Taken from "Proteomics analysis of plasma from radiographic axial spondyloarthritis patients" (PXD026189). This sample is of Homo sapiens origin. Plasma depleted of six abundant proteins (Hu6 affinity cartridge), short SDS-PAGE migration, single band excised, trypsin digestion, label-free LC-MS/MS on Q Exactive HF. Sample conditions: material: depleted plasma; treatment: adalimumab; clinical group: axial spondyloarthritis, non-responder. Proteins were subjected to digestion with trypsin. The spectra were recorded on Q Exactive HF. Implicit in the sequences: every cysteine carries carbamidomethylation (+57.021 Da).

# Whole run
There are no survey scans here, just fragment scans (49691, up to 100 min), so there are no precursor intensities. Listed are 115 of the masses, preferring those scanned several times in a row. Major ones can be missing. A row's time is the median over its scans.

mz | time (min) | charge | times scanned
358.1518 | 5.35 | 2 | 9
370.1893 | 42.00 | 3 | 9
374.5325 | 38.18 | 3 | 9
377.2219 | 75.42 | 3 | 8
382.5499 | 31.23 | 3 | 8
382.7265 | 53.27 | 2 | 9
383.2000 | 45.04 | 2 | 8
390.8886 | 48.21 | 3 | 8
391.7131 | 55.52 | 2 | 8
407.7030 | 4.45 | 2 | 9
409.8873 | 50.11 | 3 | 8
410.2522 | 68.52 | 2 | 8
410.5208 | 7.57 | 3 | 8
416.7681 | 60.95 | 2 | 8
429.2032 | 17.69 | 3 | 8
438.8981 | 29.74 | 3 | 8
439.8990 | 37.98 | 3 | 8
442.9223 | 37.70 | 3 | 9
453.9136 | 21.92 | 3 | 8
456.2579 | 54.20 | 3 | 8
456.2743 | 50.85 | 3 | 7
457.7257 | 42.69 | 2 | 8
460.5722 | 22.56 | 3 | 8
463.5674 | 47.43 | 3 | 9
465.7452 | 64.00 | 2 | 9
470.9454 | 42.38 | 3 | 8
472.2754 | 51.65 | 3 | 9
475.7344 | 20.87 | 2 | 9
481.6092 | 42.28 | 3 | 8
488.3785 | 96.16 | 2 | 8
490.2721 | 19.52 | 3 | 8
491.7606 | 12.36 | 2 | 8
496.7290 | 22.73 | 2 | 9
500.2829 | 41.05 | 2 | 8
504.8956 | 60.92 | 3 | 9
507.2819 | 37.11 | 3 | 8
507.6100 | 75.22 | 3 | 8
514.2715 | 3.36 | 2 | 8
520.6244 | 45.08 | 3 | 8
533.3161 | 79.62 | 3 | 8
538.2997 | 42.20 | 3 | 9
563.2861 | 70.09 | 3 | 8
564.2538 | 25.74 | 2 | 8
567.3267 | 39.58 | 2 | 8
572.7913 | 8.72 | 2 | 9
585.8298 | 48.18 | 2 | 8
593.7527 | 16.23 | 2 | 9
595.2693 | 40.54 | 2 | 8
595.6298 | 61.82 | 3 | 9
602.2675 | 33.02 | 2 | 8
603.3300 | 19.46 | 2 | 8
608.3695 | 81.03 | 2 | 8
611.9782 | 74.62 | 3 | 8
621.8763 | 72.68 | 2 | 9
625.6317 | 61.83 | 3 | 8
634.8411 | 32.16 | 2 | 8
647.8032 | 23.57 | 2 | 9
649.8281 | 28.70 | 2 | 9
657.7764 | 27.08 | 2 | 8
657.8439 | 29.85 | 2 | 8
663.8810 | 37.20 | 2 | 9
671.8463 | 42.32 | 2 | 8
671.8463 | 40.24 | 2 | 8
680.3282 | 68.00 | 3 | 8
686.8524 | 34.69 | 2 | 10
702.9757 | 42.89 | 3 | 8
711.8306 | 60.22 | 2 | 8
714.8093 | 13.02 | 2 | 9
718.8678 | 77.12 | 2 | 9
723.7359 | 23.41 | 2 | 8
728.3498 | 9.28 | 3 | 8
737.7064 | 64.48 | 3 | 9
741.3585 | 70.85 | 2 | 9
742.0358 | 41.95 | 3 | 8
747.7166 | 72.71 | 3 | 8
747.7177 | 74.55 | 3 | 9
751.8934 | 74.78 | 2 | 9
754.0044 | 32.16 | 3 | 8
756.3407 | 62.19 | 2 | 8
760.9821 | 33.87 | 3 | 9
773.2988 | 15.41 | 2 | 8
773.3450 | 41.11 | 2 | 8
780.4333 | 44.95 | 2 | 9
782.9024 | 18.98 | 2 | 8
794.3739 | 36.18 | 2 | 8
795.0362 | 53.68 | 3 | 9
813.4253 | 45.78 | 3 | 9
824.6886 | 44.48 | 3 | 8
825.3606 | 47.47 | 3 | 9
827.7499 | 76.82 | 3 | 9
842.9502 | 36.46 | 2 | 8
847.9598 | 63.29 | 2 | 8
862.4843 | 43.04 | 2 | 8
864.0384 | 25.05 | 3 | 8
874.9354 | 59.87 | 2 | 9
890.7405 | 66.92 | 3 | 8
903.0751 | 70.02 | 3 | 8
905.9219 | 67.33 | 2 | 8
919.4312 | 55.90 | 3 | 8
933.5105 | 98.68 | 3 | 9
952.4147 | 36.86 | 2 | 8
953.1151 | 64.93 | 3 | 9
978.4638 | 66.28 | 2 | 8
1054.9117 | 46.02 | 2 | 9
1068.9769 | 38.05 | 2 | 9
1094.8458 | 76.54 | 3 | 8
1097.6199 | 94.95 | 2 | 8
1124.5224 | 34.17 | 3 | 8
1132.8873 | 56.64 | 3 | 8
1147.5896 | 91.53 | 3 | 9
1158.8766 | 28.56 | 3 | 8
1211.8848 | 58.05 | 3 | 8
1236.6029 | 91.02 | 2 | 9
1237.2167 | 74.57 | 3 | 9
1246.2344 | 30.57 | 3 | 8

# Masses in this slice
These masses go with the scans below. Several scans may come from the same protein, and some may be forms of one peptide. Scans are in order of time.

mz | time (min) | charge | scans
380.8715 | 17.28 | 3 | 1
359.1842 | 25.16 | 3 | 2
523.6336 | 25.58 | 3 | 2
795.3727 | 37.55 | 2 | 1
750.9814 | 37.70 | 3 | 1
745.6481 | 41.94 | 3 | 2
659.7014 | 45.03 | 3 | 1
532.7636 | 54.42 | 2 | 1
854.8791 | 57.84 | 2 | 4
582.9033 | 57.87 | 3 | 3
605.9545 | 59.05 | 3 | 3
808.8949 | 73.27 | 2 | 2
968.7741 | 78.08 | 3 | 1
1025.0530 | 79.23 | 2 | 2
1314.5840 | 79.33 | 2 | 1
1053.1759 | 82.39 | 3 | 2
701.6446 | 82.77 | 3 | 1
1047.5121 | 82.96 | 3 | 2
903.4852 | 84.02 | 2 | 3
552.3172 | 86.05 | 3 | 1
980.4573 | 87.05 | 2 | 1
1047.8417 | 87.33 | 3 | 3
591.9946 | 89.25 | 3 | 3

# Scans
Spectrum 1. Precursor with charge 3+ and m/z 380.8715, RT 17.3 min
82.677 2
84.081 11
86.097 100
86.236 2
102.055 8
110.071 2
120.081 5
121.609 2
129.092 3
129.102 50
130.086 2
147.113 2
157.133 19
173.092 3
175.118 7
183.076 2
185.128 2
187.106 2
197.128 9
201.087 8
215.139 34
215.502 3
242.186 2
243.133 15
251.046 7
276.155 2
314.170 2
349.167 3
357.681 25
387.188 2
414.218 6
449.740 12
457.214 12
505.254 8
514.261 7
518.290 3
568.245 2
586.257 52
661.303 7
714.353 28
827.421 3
Match: LEALKEN[-17.0265]GGAR
Assignment confidence: likely
Alternatives: none in contention
From: Apolipoprotein A-I (APOA1, P02647), if the peptide is right
Fragment matches:
84.08,imm. K-NH3
86.10,imm. L/I
102.06,imm. E
157.13,internal AL-CO
173.09,internal EA-CO
175.12,y1
183.08,internal EA-H2O
185.13,internal AL
201.09,internal EA
215.14,a2
242.19,internal LK
243.13,b2
314.17,b3
349.17,y7-NH3^2
357.68,y7^2
414.22,y8^2
449.74,y9^2
457.21,y5
505.25,y10-H2O^2
514.26,y10^2
568.25,y6-H2O
586.26,y6
714.35,y7

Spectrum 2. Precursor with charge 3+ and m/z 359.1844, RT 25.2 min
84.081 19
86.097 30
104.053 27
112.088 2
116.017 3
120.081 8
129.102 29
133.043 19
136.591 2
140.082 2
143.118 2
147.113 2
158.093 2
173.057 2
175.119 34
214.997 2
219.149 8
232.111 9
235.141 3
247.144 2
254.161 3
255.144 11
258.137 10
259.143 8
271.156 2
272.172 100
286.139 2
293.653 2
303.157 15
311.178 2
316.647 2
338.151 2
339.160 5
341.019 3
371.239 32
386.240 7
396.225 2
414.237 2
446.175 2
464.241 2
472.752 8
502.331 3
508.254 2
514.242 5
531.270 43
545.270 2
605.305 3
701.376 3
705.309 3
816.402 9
Match: MKDGLCVPR
Assignment confidence: confident
Alternatives: none in contention
From: Apolipoprotein M (APOM, O95445)
Fragment matches:
84.08,imm. K-NH3
86.10,imm. L/I
104.05,imm. M
112.09,imm. R-NH3
133.04,imm. C(cam)
136.59,y2^2
158.09,y1-NH3
173.06,internal DG
175.12,y1
254.16,y2-H2O
255.14,y2-NH3
272.17,y2
286.14,internal DGL
371.24,y3
414.24,internal KDGL
464.24,y8-NH3^2
472.75,y8^2
514.24,y4-NH3
531.27,y4
545.27,b5
701.38,y6
705.31,b6
816.40,y7

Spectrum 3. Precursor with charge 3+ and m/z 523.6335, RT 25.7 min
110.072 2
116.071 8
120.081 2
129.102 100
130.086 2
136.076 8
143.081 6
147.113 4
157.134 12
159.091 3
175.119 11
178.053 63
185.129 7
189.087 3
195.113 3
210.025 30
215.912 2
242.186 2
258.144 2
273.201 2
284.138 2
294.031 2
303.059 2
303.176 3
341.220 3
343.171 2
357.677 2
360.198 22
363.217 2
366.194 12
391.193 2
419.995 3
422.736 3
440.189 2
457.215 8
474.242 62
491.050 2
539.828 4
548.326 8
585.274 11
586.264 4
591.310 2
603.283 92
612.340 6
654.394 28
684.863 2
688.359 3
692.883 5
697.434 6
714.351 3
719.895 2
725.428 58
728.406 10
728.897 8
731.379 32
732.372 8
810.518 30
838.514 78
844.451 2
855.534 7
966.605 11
Match: LAARLEALKENGGAR
Assignment confidence: confident
Alternatives: none in contention
From: Apolipoprotein A-I (APOA1, P02647)
Fragment matches:
143.08,internal AA
157.13,a2
175.12,y1
185.13,b2
242.19,internal LK
258.14,internal KE
303.18,y3
343.17,y4-NH3
357.68,y7-NH3^2
360.20,y4
363.22,b7^2
366.19,y7^2
422.74,y8^2
457.22,y5-NH3
474.24,y5
548.33,b10^2
585.27,y6-H2O
586.26,y6-NH3
603.28,y6
654.39,b6
692.88,y13^2
697.43,a7
714.35,y7-NH3
719.90,y14-NH3^2
725.43,b7
728.41,y14^2
731.38,y7
810.52,a8
838.51,b8
844.45,y8
966.61,b9

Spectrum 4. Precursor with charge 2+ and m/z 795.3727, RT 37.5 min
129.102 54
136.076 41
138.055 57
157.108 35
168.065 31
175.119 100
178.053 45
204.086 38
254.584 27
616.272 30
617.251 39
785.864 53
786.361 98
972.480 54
Match: unknown

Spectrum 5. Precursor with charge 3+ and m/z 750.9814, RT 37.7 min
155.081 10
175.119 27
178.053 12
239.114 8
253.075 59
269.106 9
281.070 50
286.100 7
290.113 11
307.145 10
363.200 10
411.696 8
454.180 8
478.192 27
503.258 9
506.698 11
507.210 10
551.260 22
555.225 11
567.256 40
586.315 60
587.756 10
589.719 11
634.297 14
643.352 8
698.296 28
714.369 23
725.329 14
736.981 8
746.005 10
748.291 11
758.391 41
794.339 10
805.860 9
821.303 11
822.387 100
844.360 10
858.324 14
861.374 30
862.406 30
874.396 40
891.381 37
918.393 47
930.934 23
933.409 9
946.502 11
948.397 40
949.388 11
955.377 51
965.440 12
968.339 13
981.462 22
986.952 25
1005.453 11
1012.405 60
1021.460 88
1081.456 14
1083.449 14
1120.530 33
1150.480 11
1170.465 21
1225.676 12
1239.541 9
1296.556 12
Match: KEDSCQLGYSAGPCMGM[+15.9949]TSR
Assignment confidence: likely
Alternatives: KEDSCQLGYSAGPCM[+15.9949]GMTSR, unlikely
Too few site-determining ions to place the modification firmly.
From: Protein AMBP (AMBP, P02760)
Fragment matches for the first candidate:
175.12,y1
363.20,y3
478.19,y8^2
503.26,y5-CH4SO
506.70,y9^2
567.26,y5
634.30,y6-CH4SO
698.30,y6
748.29,b6
844.36,b7-NH3
858.32,y7
861.37,b7
891.38,y8-CH4SO
918.39,b8
948.40,y9-CH4SO
955.38,y8
1012.41,y9
1081.46,b9
1083.45,y10
1150.48,b10-H2O
1170.47,y11
1239.54,b11
1296.56,b12
Probably mixed in: KYTHLSCDKVFCQPWQR, charge 3, m/z 751.69; its peaks: b5 643.35, y5 714.37, y6 874.40, y7 1021.46, y8 1120.53

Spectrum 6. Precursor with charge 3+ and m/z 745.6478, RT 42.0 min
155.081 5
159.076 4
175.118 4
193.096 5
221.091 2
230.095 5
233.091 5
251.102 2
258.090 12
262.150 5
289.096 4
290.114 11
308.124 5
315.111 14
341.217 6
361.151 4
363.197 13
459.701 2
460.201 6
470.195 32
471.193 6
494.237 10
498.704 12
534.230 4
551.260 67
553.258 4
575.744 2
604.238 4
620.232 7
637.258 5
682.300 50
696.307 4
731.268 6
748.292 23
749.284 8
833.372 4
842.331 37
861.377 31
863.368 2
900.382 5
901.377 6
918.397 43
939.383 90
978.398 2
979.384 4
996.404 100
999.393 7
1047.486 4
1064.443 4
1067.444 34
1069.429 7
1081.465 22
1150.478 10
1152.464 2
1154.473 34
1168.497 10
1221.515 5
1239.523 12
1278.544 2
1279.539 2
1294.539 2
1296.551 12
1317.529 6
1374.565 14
Match: KEDSCQLGYSAGPCMGMTSR
Assignment confidence: confident
Alternatives: none in contention
From: Protein AMBP (AMBP, P02760)
Fragment matches:
155.08,internal GP
159.08,internal SA
175.12,y1
193.10,internal GY-CO
221.09,internal GY
230.10,internal PC-CO
233.09,internal YS-H2O
251.10,internal YS
258.09,internal PC
262.15,y2
289.10,internal CQ
290.11,internal GMT
308.12,internal GYS
315.11,internal GPC
363.20,y3
459.70,b8^2
460.20,b4
470.20,y8^2
494.24,y4
498.70,y9^2
534.23,y10^2
551.26,y5
575.74,b10-H2O^2
620.23,b5
682.30,y6
731.27,b6-NH3
748.29,b6
842.33,y7
861.38,b7
900.38,b8-H2O
901.38,b8-NH3
918.40,b8
939.38,y8
978.40,y9-H2O
979.38,y9-NH3
996.40,y9
1064.44,b9-NH3
1067.44,y10
1081.47,b9
1150.48,b10-H2O
1154.47,y11
1168.50,b10
1221.52,b11-H2O
1239.52,b11
1278.54,b12-H2O
1279.54,b12-NH3
1296.55,b12
1317.53,y12
1374.57,y13

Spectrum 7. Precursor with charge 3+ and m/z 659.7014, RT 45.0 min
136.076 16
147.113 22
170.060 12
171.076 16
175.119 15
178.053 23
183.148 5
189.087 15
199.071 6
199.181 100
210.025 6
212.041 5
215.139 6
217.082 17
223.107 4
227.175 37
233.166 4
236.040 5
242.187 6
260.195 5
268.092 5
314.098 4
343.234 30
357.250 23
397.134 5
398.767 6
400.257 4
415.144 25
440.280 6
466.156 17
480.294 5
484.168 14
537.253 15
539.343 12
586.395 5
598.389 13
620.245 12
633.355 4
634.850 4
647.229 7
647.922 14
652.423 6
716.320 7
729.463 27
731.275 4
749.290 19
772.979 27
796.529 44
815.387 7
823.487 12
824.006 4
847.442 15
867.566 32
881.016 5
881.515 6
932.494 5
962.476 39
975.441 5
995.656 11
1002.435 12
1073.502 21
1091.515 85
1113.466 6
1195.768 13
Match: ESDTSYVSLKAPLTKPLK
Assignment confidence: confident
Alternatives: none in contention
From: C-reactive protein (CRP, P02741)
Fragment matches:
136.08,imm. Y
147.11,y1
189.09,a2
199.07,b2-H2O
217.08,b2
242.19,y2-H2O
260.20,y2
314.10,b3-H2O
343.23,internal LTK
357.25,y3
398.77,y7^2
400.26,internal SLKA
415.14,b4-H2O
586.40,y5
598.39,y11^2
647.92,y12^2
729.46,y13^2
772.98,y14^2
796.53,y7
823.49,y15^2
867.57,y8
881.02,y16^2
881.52,y16^2 M+1
995.66,y9
1195.77,y11

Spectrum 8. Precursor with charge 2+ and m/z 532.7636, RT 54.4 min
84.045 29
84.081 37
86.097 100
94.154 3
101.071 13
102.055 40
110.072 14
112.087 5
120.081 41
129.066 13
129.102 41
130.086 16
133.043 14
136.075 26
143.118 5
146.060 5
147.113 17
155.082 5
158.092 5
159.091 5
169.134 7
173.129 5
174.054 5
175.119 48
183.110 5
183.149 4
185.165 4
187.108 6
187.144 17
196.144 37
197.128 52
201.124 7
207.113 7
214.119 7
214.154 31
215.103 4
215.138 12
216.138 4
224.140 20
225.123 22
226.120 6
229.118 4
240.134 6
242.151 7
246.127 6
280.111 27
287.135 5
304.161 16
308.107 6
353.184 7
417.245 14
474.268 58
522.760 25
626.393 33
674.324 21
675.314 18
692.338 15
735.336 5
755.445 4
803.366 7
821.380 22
Match: not identified

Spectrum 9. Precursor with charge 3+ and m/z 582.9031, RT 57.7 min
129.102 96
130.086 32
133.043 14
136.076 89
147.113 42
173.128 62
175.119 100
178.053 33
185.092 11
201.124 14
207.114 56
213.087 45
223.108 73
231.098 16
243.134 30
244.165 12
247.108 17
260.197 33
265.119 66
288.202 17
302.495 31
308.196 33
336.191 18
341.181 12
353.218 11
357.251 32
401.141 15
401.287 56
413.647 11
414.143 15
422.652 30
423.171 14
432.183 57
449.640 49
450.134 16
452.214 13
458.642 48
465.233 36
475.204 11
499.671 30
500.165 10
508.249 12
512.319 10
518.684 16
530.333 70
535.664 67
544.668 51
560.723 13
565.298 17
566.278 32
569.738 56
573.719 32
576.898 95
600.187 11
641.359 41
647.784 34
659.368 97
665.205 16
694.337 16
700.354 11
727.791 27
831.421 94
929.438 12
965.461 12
Match: EYCGVPGDGDEELLR, carrying a calcium ion in place of two protons (+37.947 Da) at an undetermined site
Assignment confidence: probable
Alternatives: none in contention
From: Protein AMBP (AMBP, P02760)
Fragment matches:
133.04,imm. C(cam)
136.08,imm. Y
175.12,y1
265.12,a2
288.20,y2
401.29,y3
512.32,y4-H2O
530.33,y4
569.74,y10^2
576.90,p-H2O^3
641.36,y5-H2O
647.78,y12^2
659.37,y5
727.79,y13^2
831.42,y7

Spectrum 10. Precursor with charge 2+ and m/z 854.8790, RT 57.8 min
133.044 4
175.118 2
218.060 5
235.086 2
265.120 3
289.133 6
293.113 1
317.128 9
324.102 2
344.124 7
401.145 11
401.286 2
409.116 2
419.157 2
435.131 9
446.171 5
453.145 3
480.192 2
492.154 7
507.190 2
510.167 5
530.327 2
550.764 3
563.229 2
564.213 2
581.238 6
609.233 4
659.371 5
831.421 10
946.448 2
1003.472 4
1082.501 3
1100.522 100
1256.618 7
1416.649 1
Compared with scan 9, this peptide measures about 37.94 Da lighter. Shared peaks include scan 9's y1, y3, y4, y5 and y7. Moved by the same mass, divided by the ion's charge: scan 9's y10^2 to 550.76.
Match: EYCGVPGDGDEELLR
Assignment confidence: confident
Alternatives: none in contention
From: Protein AMBP (AMBP, P02760)
Fragment matches:
133.04,imm. C(cam)
175.12,y1
218.06,internal CG
265.12,a2
293.11,b2
317.13,internal CGV
324.10,internal YC
401.29,y3
435.13,b3-H2O
453.15,b3
480.19,internal YCGV
492.15,b4-H2O
510.17,b4
530.33,y4
550.76,y10^2
581.24,a5
609.23,b5
659.37,y5
831.42,y7
946.45,y8
1003.47,y9
1082.50,y10-H2O
1100.52,y10
1256.62,y12
1416.65,y13

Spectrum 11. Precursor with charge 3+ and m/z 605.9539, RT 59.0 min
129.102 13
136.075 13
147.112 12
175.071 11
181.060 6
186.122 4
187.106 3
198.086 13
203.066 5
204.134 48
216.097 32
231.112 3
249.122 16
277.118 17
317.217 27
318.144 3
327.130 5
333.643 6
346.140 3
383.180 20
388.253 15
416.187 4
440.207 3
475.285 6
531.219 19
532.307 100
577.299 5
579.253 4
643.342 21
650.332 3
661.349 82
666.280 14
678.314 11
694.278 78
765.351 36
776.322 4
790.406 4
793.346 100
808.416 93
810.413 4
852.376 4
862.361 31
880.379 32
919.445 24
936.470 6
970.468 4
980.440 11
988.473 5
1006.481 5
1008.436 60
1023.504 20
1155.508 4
Match: DSGRDYVSQFEGSALGK
Assignment confidence: confident
Alternatives: none in contention
From: Apolipoprotein A-I (APOA1, P02647)
Fragment matches:
129.10,y1-H2O
136.08,imm. Y
147.11,y1
175.07,a2
186.12,y2-H2O
187.11,y2-NH3
198.09,internal SQ-H2O
203.07,b2
204.13,y2
216.10,internal SQ
249.12,internal FE-CO
277.12,internal FE
317.22,y3
388.25,y4
416.19,b4
475.29,y5
531.22,b5
532.31,y6
643.34,y7-H2O
661.35,y7
666.28,a6
694.28,b6
765.35,a7
776.32,b7-NH3
790.41,y8-H2O
793.35,b7
808.42,y8
852.38,a8
862.36,b8-H2O
880.38,b8
919.45,y9-NH3
936.47,y9
980.44,a9
1006.48,y10-NH3
1008.44,b9
1023.50,y10
1155.51,b10

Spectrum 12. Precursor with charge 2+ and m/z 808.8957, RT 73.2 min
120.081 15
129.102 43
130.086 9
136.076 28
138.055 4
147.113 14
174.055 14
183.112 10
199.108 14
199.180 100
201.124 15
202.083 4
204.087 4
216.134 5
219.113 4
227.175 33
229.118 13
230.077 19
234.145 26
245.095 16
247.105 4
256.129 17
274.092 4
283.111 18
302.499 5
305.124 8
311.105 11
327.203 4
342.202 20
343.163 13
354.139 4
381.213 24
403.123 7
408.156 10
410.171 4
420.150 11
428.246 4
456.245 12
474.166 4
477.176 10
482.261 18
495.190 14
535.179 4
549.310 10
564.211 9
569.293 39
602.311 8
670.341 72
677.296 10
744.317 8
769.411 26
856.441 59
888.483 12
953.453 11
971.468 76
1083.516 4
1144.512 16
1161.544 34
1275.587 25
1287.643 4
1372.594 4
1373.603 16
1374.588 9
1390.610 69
Match: LLDNW[+3.9949]DSVTSTFSK
Assignment confidence: probable
Alternatives: none in contention
From: Apolipoprotein A-I (APOA1, P02647)
Fragment matches:
120.08,imm. F
129.10,y1-H2O
130.09,y1-NH3
147.11,y1
183.11,internal VT-H2O
199.18,a2
201.12,internal VT
202.08,internal DN-CO
216.13,y2-H2O
227.18,b2
229.12,internal LD
230.08,internal DN
234.15,y2
305.12,internal NW[+3.9949]
342.20,b3
343.16,internal LDN
381.21,y3
420.15,internal DNW[+3.9949]
456.25,b4
482.26,y4
535.18,internal DNW[+3.9949]D
569.29,y5
670.34,y6
744.32,b6-NH3
769.41,y7
856.44,y8
953.45,y9-H2O
971.47,y9
1144.51,y10-NH3
1161.54,y10
1275.59,y11
1372.59,y12-H2O
1390.61,y12

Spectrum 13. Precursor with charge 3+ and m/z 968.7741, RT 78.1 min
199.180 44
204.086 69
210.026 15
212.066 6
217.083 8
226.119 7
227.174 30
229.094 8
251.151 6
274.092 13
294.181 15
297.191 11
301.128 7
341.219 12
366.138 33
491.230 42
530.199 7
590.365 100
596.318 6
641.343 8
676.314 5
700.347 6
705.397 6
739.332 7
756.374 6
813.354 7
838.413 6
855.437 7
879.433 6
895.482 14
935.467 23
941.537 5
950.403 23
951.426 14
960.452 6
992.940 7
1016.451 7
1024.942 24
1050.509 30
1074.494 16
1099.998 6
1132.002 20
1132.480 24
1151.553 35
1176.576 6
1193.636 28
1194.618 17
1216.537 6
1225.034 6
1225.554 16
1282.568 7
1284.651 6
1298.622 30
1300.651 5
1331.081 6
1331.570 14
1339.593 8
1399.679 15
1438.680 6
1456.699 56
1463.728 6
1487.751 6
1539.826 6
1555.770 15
Match: LLNNWDVCADM[+15.9949]VGTFTDTEDPAKFK isolated at M+1
Assignment confidence: likely
Alternatives: LLNN[+0.9840]WDVCADM[+15.9949]VGTFTDTEDPAKFK, unlikely
A deamidated peptide is hard to tell from a heavier isotope of the unmodified one.
From: Retinol-binding protein 4 (RBP4, P02753)
Fragment matches for the first candidate:
199.18,a2
217.08,internal TD
227.17,b2
229.09,internal NN
294.18,y2
297.19,internal PAK
301.13,internal NW
341.22,b3
530.20,internal NNWD
590.37,y5
641.34,b5
700.35,y12^2
705.40,y6
739.33,b6-NH3
756.37,b6
838.41,b7-NH3
855.44,b7
935.47,y8
1016.45,y18-NH3^2
1024.94,y18^2
1050.51,y9
1074.49,y19^2
1100.00,y20-CH4SO^2
1132.00,y20^2
1151.55,y10
1216.54,y21-NH3^2
1225.03,y21^2
1298.62,y11
1399.68,y12
1438.68,y13-H2O
1456.70,y13
1555.77,y14

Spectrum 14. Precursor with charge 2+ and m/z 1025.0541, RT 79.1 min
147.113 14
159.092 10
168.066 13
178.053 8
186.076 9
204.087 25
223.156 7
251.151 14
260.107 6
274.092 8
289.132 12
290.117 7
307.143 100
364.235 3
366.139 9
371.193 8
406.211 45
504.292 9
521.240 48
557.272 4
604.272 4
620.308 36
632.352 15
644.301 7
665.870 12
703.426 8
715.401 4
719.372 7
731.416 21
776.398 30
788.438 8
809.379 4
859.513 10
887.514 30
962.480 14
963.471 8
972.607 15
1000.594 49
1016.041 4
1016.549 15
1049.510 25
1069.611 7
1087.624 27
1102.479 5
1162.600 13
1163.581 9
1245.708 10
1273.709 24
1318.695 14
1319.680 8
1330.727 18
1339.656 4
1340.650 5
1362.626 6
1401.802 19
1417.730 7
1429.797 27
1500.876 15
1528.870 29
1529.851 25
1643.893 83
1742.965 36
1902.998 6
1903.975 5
Match: SRFIQVGVISWGVVDVCK
Assignment confidence: confident
Alternatives: none in contention
From: Complement factor B (CFB, P00751)
Fragment matches:
147.11,y1
159.09,imm. W
260.11,internal VC
289.13,y2-H2O
290.12,y2-NH3
307.14,y2
371.19,internal GVVD
406.21,y3
504.29,b4
521.24,y4
620.31,y5
632.35,b5
665.87,b12^2
703.43,a6
715.40,b13^2
719.37,y6
731.42,b6
776.40,y7
788.44,b7
859.51,a8
887.51,b8
962.48,y8
972.61,a9
1000.59,b9
1016.04,p-H2O^2
1016.55,p-NH3^2
1049.51,y9
1069.61,b10-H2O
1087.62,b10
1162.60,y10
1245.71,a11
1273.71,b11
1318.70,y12
1330.73,b12
1401.80,a13
1429.80,b13
1500.88,a14
1528.87,b14
1643.89,b15
1742.97,b16
1903.00,b17

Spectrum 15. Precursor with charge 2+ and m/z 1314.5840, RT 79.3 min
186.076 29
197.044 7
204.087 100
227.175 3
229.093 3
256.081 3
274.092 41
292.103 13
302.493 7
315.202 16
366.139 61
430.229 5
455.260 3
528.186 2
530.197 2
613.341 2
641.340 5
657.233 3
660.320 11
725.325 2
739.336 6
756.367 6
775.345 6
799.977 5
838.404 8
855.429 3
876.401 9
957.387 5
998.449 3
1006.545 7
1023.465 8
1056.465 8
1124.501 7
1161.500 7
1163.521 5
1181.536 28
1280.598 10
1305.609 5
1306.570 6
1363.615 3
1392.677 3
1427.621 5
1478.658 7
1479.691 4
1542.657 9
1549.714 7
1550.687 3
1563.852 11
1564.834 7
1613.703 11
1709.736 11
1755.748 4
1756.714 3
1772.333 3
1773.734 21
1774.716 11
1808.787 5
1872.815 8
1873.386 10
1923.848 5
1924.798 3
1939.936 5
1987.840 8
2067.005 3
Match: LLNNWDVCADM[+15.9949]VGTFTDTEDPAK
Assignment confidence: confident
Alternatives: none in contention
From: Retinol-binding protein 4 (RBP4, P02753)
Fragment matches:
227.18,b2
315.20,y3
430.23,y4
455.26,b4
530.20,internal NNWD
613.34,a5
641.34,b5
660.32,y6
739.34,b6-NH3
756.37,b6
775.35,y7
838.40,b7-NH3
855.43,b7
876.40,y8
998.45,b8-NH3
1023.47,y9
1124.50,y10
1163.52,y11-H2O
1181.54,y11
1280.60,y12
1427.62,y13
1478.66,y14-CH4SO
1542.66,y14
1613.70,y15
1709.74,y16-CH4SO
1756.71,y16-NH3
1773.73,y16
1808.79,y17-CH4SO
1872.82,y17
1987.84,y18

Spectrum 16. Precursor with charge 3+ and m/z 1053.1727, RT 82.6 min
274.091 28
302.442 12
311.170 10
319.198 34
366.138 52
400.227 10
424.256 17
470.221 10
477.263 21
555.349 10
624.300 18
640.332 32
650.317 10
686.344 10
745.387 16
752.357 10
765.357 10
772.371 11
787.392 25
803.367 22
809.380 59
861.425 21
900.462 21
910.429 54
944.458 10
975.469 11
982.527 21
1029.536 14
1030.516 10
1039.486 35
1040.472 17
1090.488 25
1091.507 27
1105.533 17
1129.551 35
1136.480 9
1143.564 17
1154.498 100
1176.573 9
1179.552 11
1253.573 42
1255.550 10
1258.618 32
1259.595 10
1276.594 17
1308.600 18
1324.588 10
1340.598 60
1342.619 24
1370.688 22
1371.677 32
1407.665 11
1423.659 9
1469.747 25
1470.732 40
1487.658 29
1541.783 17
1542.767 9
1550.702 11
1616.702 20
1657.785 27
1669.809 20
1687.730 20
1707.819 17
Match: KDPEGLFLQDN[+0.9840]IVAEFSVDETGQM[+15.9949]SATAK
Assignment confidence: possible
Alternatives: KDPEGLFLQ[+0.9840]DNIVAEFSVDETGQM[+15.9949]SATAK, unlikely; KDPEGLFLQDNIVAEFSVDETGQM[+15.9949]SATAK isolated at M+1, unlikely
From: Retinol-binding protein 4 (RBP4, P02753)
Fragment matches for the first candidate:
319.20,y3
470.22,b4
477.26,y5
624.30,y6
640.33,b6
686.34,b12^2
745.39,y8-CH4SO
752.36,y7
787.39,b7
809.38,y8
900.46,b16-H2O^2
910.43,y9
944.46,b17-NH3^2
975.47,y10-CH4SO
1039.49,y10
1136.48,y11-H2O
1143.56,b10
1154.50,y11
1253.57,y12
1258.62,b11
1259.60,y23^2
1276.59,y13-CH4SO
1340.60,y13
1371.68,b12
1423.66,y14-CH4SO
1470.73,b13
1487.66,y14
1541.78,b14
1616.70,y15
1687.73,y16

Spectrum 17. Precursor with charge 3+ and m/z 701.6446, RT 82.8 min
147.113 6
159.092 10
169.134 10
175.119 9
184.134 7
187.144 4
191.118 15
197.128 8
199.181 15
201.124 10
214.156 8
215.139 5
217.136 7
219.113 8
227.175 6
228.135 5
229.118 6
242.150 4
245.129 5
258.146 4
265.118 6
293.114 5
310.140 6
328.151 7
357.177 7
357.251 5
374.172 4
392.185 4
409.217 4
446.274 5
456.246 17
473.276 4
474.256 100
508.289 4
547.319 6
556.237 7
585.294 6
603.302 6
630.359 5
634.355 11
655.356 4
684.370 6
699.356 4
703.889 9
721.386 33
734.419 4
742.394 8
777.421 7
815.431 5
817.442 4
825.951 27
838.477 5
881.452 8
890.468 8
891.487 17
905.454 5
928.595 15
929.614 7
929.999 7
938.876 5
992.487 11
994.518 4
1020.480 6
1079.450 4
Match: LLNLDGTCADSYSFVFSR with a calcium ion in place of two protons (+37.947 Da); the site is not settled
Assignment confidence: possible
Alternatives: none in contention
From: Retinol-binding protein 4 (RBP4, P02753), if the peptide is right
Fragment matches:
175.12,y1
199.18,a2
227.18,b2
392.19,y3-NH3
409.22,y3
508.29,y4
655.36,y5
742.39,y6
905.45,y7
938.88,y16^2
992.49,y8

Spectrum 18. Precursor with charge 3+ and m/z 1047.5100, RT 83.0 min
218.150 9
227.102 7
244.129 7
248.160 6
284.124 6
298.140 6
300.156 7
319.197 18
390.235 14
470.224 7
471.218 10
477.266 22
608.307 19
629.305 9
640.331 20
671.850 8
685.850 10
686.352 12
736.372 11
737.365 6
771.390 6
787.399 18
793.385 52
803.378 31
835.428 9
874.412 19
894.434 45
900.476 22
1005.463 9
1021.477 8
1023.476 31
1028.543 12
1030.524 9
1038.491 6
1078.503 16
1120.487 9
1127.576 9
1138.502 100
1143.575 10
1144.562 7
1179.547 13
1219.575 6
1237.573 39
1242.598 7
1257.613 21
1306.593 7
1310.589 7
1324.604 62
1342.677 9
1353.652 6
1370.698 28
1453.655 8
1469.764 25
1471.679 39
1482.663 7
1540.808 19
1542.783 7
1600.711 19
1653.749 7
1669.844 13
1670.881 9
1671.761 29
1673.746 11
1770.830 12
Match: KDPEGLFLQDNIVAEFSVDETGQMSATAK
Assignment confidence: confident
Alternatives: none in contention
From: Retinol-binding protein 4 (RBP4, P02753)
Fragment matches:
218.15,y2
227.10,b2-NH3
244.13,b2
284.12,internal PEG
300.16,internal EGL
319.20,y3
390.24,y4
470.22,b4
471.22,internal LQDN
477.27,y5
608.31,y6
629.31,b11^2
640.33,b6
685.85,b12^2
686.35,b12^2 M+1
736.37,y7
787.40,b7
793.39,y8
835.43,b15^2
894.43,y9
900.48,b8
1005.46,y10-H2O
1023.48,y10
1028.54,b9
1120.49,y11-H2O
1138.50,y11
1143.58,b10
1219.58,y12-H2O
1237.57,y12
1257.61,b11
1306.59,y13-H2O
1324.60,y13
1370.70,b12
1453.66,y14-H2O
1469.76,b13
1471.68,y14
1540.81,b14
1600.71,y15
1653.75,y16-H2O
1669.84,b15
1671.76,y16
1770.83,y17
Probably mixed in: YRGDQDATM[+15.9949]SILDISM[+15.9949]MTGFAPDTDDLK, charge 3, m/z 1047.14; its peaks: y7 803.38, y8 874.41, y9 1021.48, y10 1078.50, y11 1179.55, y12 1310.59, b13 1482.66

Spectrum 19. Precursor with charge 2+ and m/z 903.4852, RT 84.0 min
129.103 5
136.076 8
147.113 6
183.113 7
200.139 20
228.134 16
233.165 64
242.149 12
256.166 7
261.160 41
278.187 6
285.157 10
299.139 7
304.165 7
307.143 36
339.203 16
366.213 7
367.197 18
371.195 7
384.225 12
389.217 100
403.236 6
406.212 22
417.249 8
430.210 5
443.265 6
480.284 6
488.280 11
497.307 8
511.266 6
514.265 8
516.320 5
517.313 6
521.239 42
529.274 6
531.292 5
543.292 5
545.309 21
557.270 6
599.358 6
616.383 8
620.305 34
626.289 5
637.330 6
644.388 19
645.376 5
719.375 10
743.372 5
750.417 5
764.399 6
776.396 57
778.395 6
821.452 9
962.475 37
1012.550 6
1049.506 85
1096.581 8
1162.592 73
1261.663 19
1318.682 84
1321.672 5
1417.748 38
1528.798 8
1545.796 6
Compared with scan 14, this peptide measures about 243.14 Da lighter. The peaks in common include scan 14's y4, y5, y6, y7, y8, y9, y10 and y12. Shifted by that mass: that scan's b4 to 261.16 (b2 here), b5 to 389.22 (b3 here), b7 to 545.31 (b5 here).
Match: FIQVGVISWGVVDVCK
Assignment confidence: confident
Alternatives: none in contention
From: Complement factor B (CFB, P00751)
Fragment matches:
129.10,y1-H2O
147.11,y1
200.14,internal QV-CO
228.13,internal QV
233.17,a2
242.15,internal IQ
256.17,internal VGV
261.16,b2
285.16,internal QVG
307.14,y2
371.20,internal GVVD
384.23,internal QVGV
389.22,b3
406.21,y3
430.21,internal SWGV
517.31,a5
521.24,y4
545.31,b5
620.31,y5
719.38,y6
764.40,y14-H2O^2
776.40,y7
962.48,y8
1049.51,y9
1162.59,y10
1261.66,y11
1318.68,y12
1417.75,y13
1545.80,y14

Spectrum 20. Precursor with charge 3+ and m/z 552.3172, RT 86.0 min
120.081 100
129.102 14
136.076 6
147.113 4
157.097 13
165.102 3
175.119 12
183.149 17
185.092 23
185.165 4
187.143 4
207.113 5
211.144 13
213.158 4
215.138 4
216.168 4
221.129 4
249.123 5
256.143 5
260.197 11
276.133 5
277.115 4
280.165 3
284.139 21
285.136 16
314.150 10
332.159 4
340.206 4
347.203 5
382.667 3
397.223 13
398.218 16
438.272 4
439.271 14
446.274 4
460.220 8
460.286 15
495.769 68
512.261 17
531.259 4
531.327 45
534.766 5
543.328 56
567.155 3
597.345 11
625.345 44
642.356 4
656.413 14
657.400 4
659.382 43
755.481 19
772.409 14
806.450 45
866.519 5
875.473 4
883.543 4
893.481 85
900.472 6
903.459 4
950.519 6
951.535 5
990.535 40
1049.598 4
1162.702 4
Match: FHINLFQVLPWLK
Assignment confidence: confident
Alternatives: none in contention
From: Complement factor B (CFB, P00751)
Fragment matches:
120.08,imm. F
129.10,y1-H2O
147.11,y1
260.20,y2
285.14,b2
397.22,internal LPW
398.22,b3
438.27,internal QVLP
446.27,y3
512.26,b4
543.33,y4
625.35,b5
656.41,y5
755.48,y6
772.41,b6
866.52,y7-NH3
883.54,y7
900.47,b7

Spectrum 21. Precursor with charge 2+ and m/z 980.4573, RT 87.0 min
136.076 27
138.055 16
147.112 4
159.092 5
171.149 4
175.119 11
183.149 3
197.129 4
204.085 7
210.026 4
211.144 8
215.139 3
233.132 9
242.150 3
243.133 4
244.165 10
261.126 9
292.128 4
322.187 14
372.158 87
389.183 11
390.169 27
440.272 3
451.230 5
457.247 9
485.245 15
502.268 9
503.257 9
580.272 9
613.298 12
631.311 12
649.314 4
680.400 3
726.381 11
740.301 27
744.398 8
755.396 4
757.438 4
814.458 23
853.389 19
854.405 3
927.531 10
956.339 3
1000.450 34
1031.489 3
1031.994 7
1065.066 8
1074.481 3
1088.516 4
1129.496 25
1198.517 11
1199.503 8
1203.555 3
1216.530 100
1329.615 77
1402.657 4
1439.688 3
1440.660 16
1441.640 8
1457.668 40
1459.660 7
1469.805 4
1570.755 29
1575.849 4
Match: ELM[+15.9949]LQLSEFLCEEFR
Assignment confidence: probable
Alternatives: none in contention
From: Carboxypeptidase N catalytic chain (CPN1, P15169)
Fragment matches:
175.12,y1
215.14,a2
233.13,internal LM[+15.9949]-CO
242.15,internal LQ
243.13,b2
261.13,internal LM[+15.9949]
322.19,y2
372.16,b3-H2O
389.18,internal M[+15.9949]LQ
390.17,b3
451.23,y3
485.25,b4-H2O
502.27,internal LM[+15.9949]LQ
503.26,b4
580.27,y4
613.30,b5-H2O
631.31,b5
680.40,b6-CH4SO
726.38,b6-H2O
740.30,y5
744.40,b6
853.39,y6
1000.45,y7
1129.50,y8
1198.52,y9-H2O
1199.50,y9-NH3
1216.53,y9
1329.62,y10
1457.67,y11
1570.76,y12

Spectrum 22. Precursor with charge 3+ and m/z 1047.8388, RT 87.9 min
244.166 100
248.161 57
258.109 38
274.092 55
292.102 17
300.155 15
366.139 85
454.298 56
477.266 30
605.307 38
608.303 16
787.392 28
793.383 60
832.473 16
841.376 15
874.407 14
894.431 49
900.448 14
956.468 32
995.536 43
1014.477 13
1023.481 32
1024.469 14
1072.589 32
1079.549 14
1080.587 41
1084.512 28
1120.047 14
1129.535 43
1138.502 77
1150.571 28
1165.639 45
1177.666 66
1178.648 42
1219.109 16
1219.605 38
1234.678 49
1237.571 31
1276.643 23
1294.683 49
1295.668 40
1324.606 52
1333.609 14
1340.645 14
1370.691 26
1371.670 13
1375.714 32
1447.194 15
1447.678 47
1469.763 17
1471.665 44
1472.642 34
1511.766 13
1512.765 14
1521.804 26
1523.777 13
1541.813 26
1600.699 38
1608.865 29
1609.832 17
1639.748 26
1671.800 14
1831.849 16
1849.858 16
Match: KDPEGLFLQDNIVAEFSVDETGQMSATAK isolated at M+1
Assignment confidence: probable
Alternatives: none in contention
From: Retinol-binding protein 4 (RBP4, P02753)
Fragment matches:
300.16,internal EGL
477.27,y5
608.30,y6
787.39,b7
793.38,y8
894.43,y9
900.45,b16-NH3^2
1023.48,y10
1138.50,y11
1237.57,y12
1324.61,y13
1370.69,b12
1469.76,b13
1471.67,y14
1523.78,b14-NH3
1600.70,y15

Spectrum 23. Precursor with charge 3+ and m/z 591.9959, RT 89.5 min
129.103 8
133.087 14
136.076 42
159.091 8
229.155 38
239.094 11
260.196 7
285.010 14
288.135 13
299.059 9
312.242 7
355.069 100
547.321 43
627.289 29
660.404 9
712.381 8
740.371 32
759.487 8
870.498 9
Match: DFHINLFQVLPW[+3.9949]LK
Assignment confidence: possible
Alternatives: none in contention
From: Complement factor B (CFB, P00751), if the peptide is right
Fragment matches:
129.10,y1-H2O
159.09,imm. W
260.20,y2
547.32,y4
627.29,b5
660.40,y5
740.37,b6
870.50,y7-NH3

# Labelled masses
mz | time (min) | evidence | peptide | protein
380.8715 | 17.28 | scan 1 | LEALKEN[-17.0265]GGAR (uncertain) | APOA1, if the peptide is right
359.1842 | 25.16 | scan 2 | MKDGLCVPR | APOM
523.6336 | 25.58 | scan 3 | LAARLEALKENGGAR | APOA1
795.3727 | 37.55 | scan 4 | not assigned | -
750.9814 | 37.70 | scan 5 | KEDSCQLGYSAGPCMGM[+15.9949]TSR (site uncertain) | AMBP
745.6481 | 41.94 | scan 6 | KEDSCQLGYSAGPCMGMTSR | AMBP
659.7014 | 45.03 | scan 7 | ESDTSYVSLKAPLTKPLK | CRP
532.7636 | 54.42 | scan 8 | not assigned | -
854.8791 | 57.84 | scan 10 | EYCGVPGDGDEELLR | AMBP
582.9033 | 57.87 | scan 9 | EYCGVPGDGDEELLR and a calcium ion in place of two protons (+37.947 Da), position not fixed by the fragments | AMBP
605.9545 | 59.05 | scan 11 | DSGRDYVSQFEGSALGK | APOA1
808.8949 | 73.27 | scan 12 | LLDNW[+3.9949]DSVTSTFSK | APOA1
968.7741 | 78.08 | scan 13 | LLNNWDVCADM[+15.9949]VGTFTDTEDPAKFK isolated at M+1 (uncertain) | RBP4
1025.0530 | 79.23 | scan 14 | SRFIQVGVISWGVVDVCK | CFB
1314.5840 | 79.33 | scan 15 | LLNNWDVCADM[+15.9949]VGTFTDTEDPAK | RBP4
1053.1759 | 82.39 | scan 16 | KDPEGLFLQDN[+0.9840]IVAEFSVDETGQM[+15.9949]SATAK (modification uncertain) | RBP4
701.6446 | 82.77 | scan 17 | LLNLDGTCADSYSFVFSR + a calcium ion in place of two protons (+37.947 Da) (site open) (only a guess) | RBP4, if the peptide is right
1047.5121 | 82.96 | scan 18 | KDPEGLFLQDNIVAEFSVDETGQMSATAK | RBP4
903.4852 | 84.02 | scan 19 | FIQVGVISWGVVDVCK | CFB
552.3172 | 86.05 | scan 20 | FHINLFQVLPWLK | CFB
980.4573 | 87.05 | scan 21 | ELM[+15.9949]LQLSEFLCEEFR | CPN1
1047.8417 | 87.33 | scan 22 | KDPEGLFLQDNIVAEFSVDETGQMSATAK isolated at M+1 | RBP4
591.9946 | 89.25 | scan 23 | DFHINLFQVLPW[+3.9949]LK (only a guess) | CFB, if the peptide is right

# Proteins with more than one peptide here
- Scans 3, 11 and 12: 3 peptides of Apolipoprotein A-I (APOA1, P02647). These scans cover residues 48-64, 70-83 and 198-212 of its 267 residues. Scan 1 may belong here too.
- Scans 5, 6, 9 and 10: 2 peptides of Protein AMBP (AMBP, P02760). These scans cover residues 227-246 and 335-349 of its 352 residues.
- Scans 13, 15, 16, 18 and 22: 3 peptides of Retinol-binding protein 4 (RBP4, P02753). These scans cover residues 48-76 and 81-105 of its 201 residues. Scan 17 may belong here too.
- Scans 14, 19 and 20: 3 peptides of Complement factor B (CFB, P00751). These scans cover residues 709-726 and 741-753 of its 764 residues. Scan 23 may belong here too.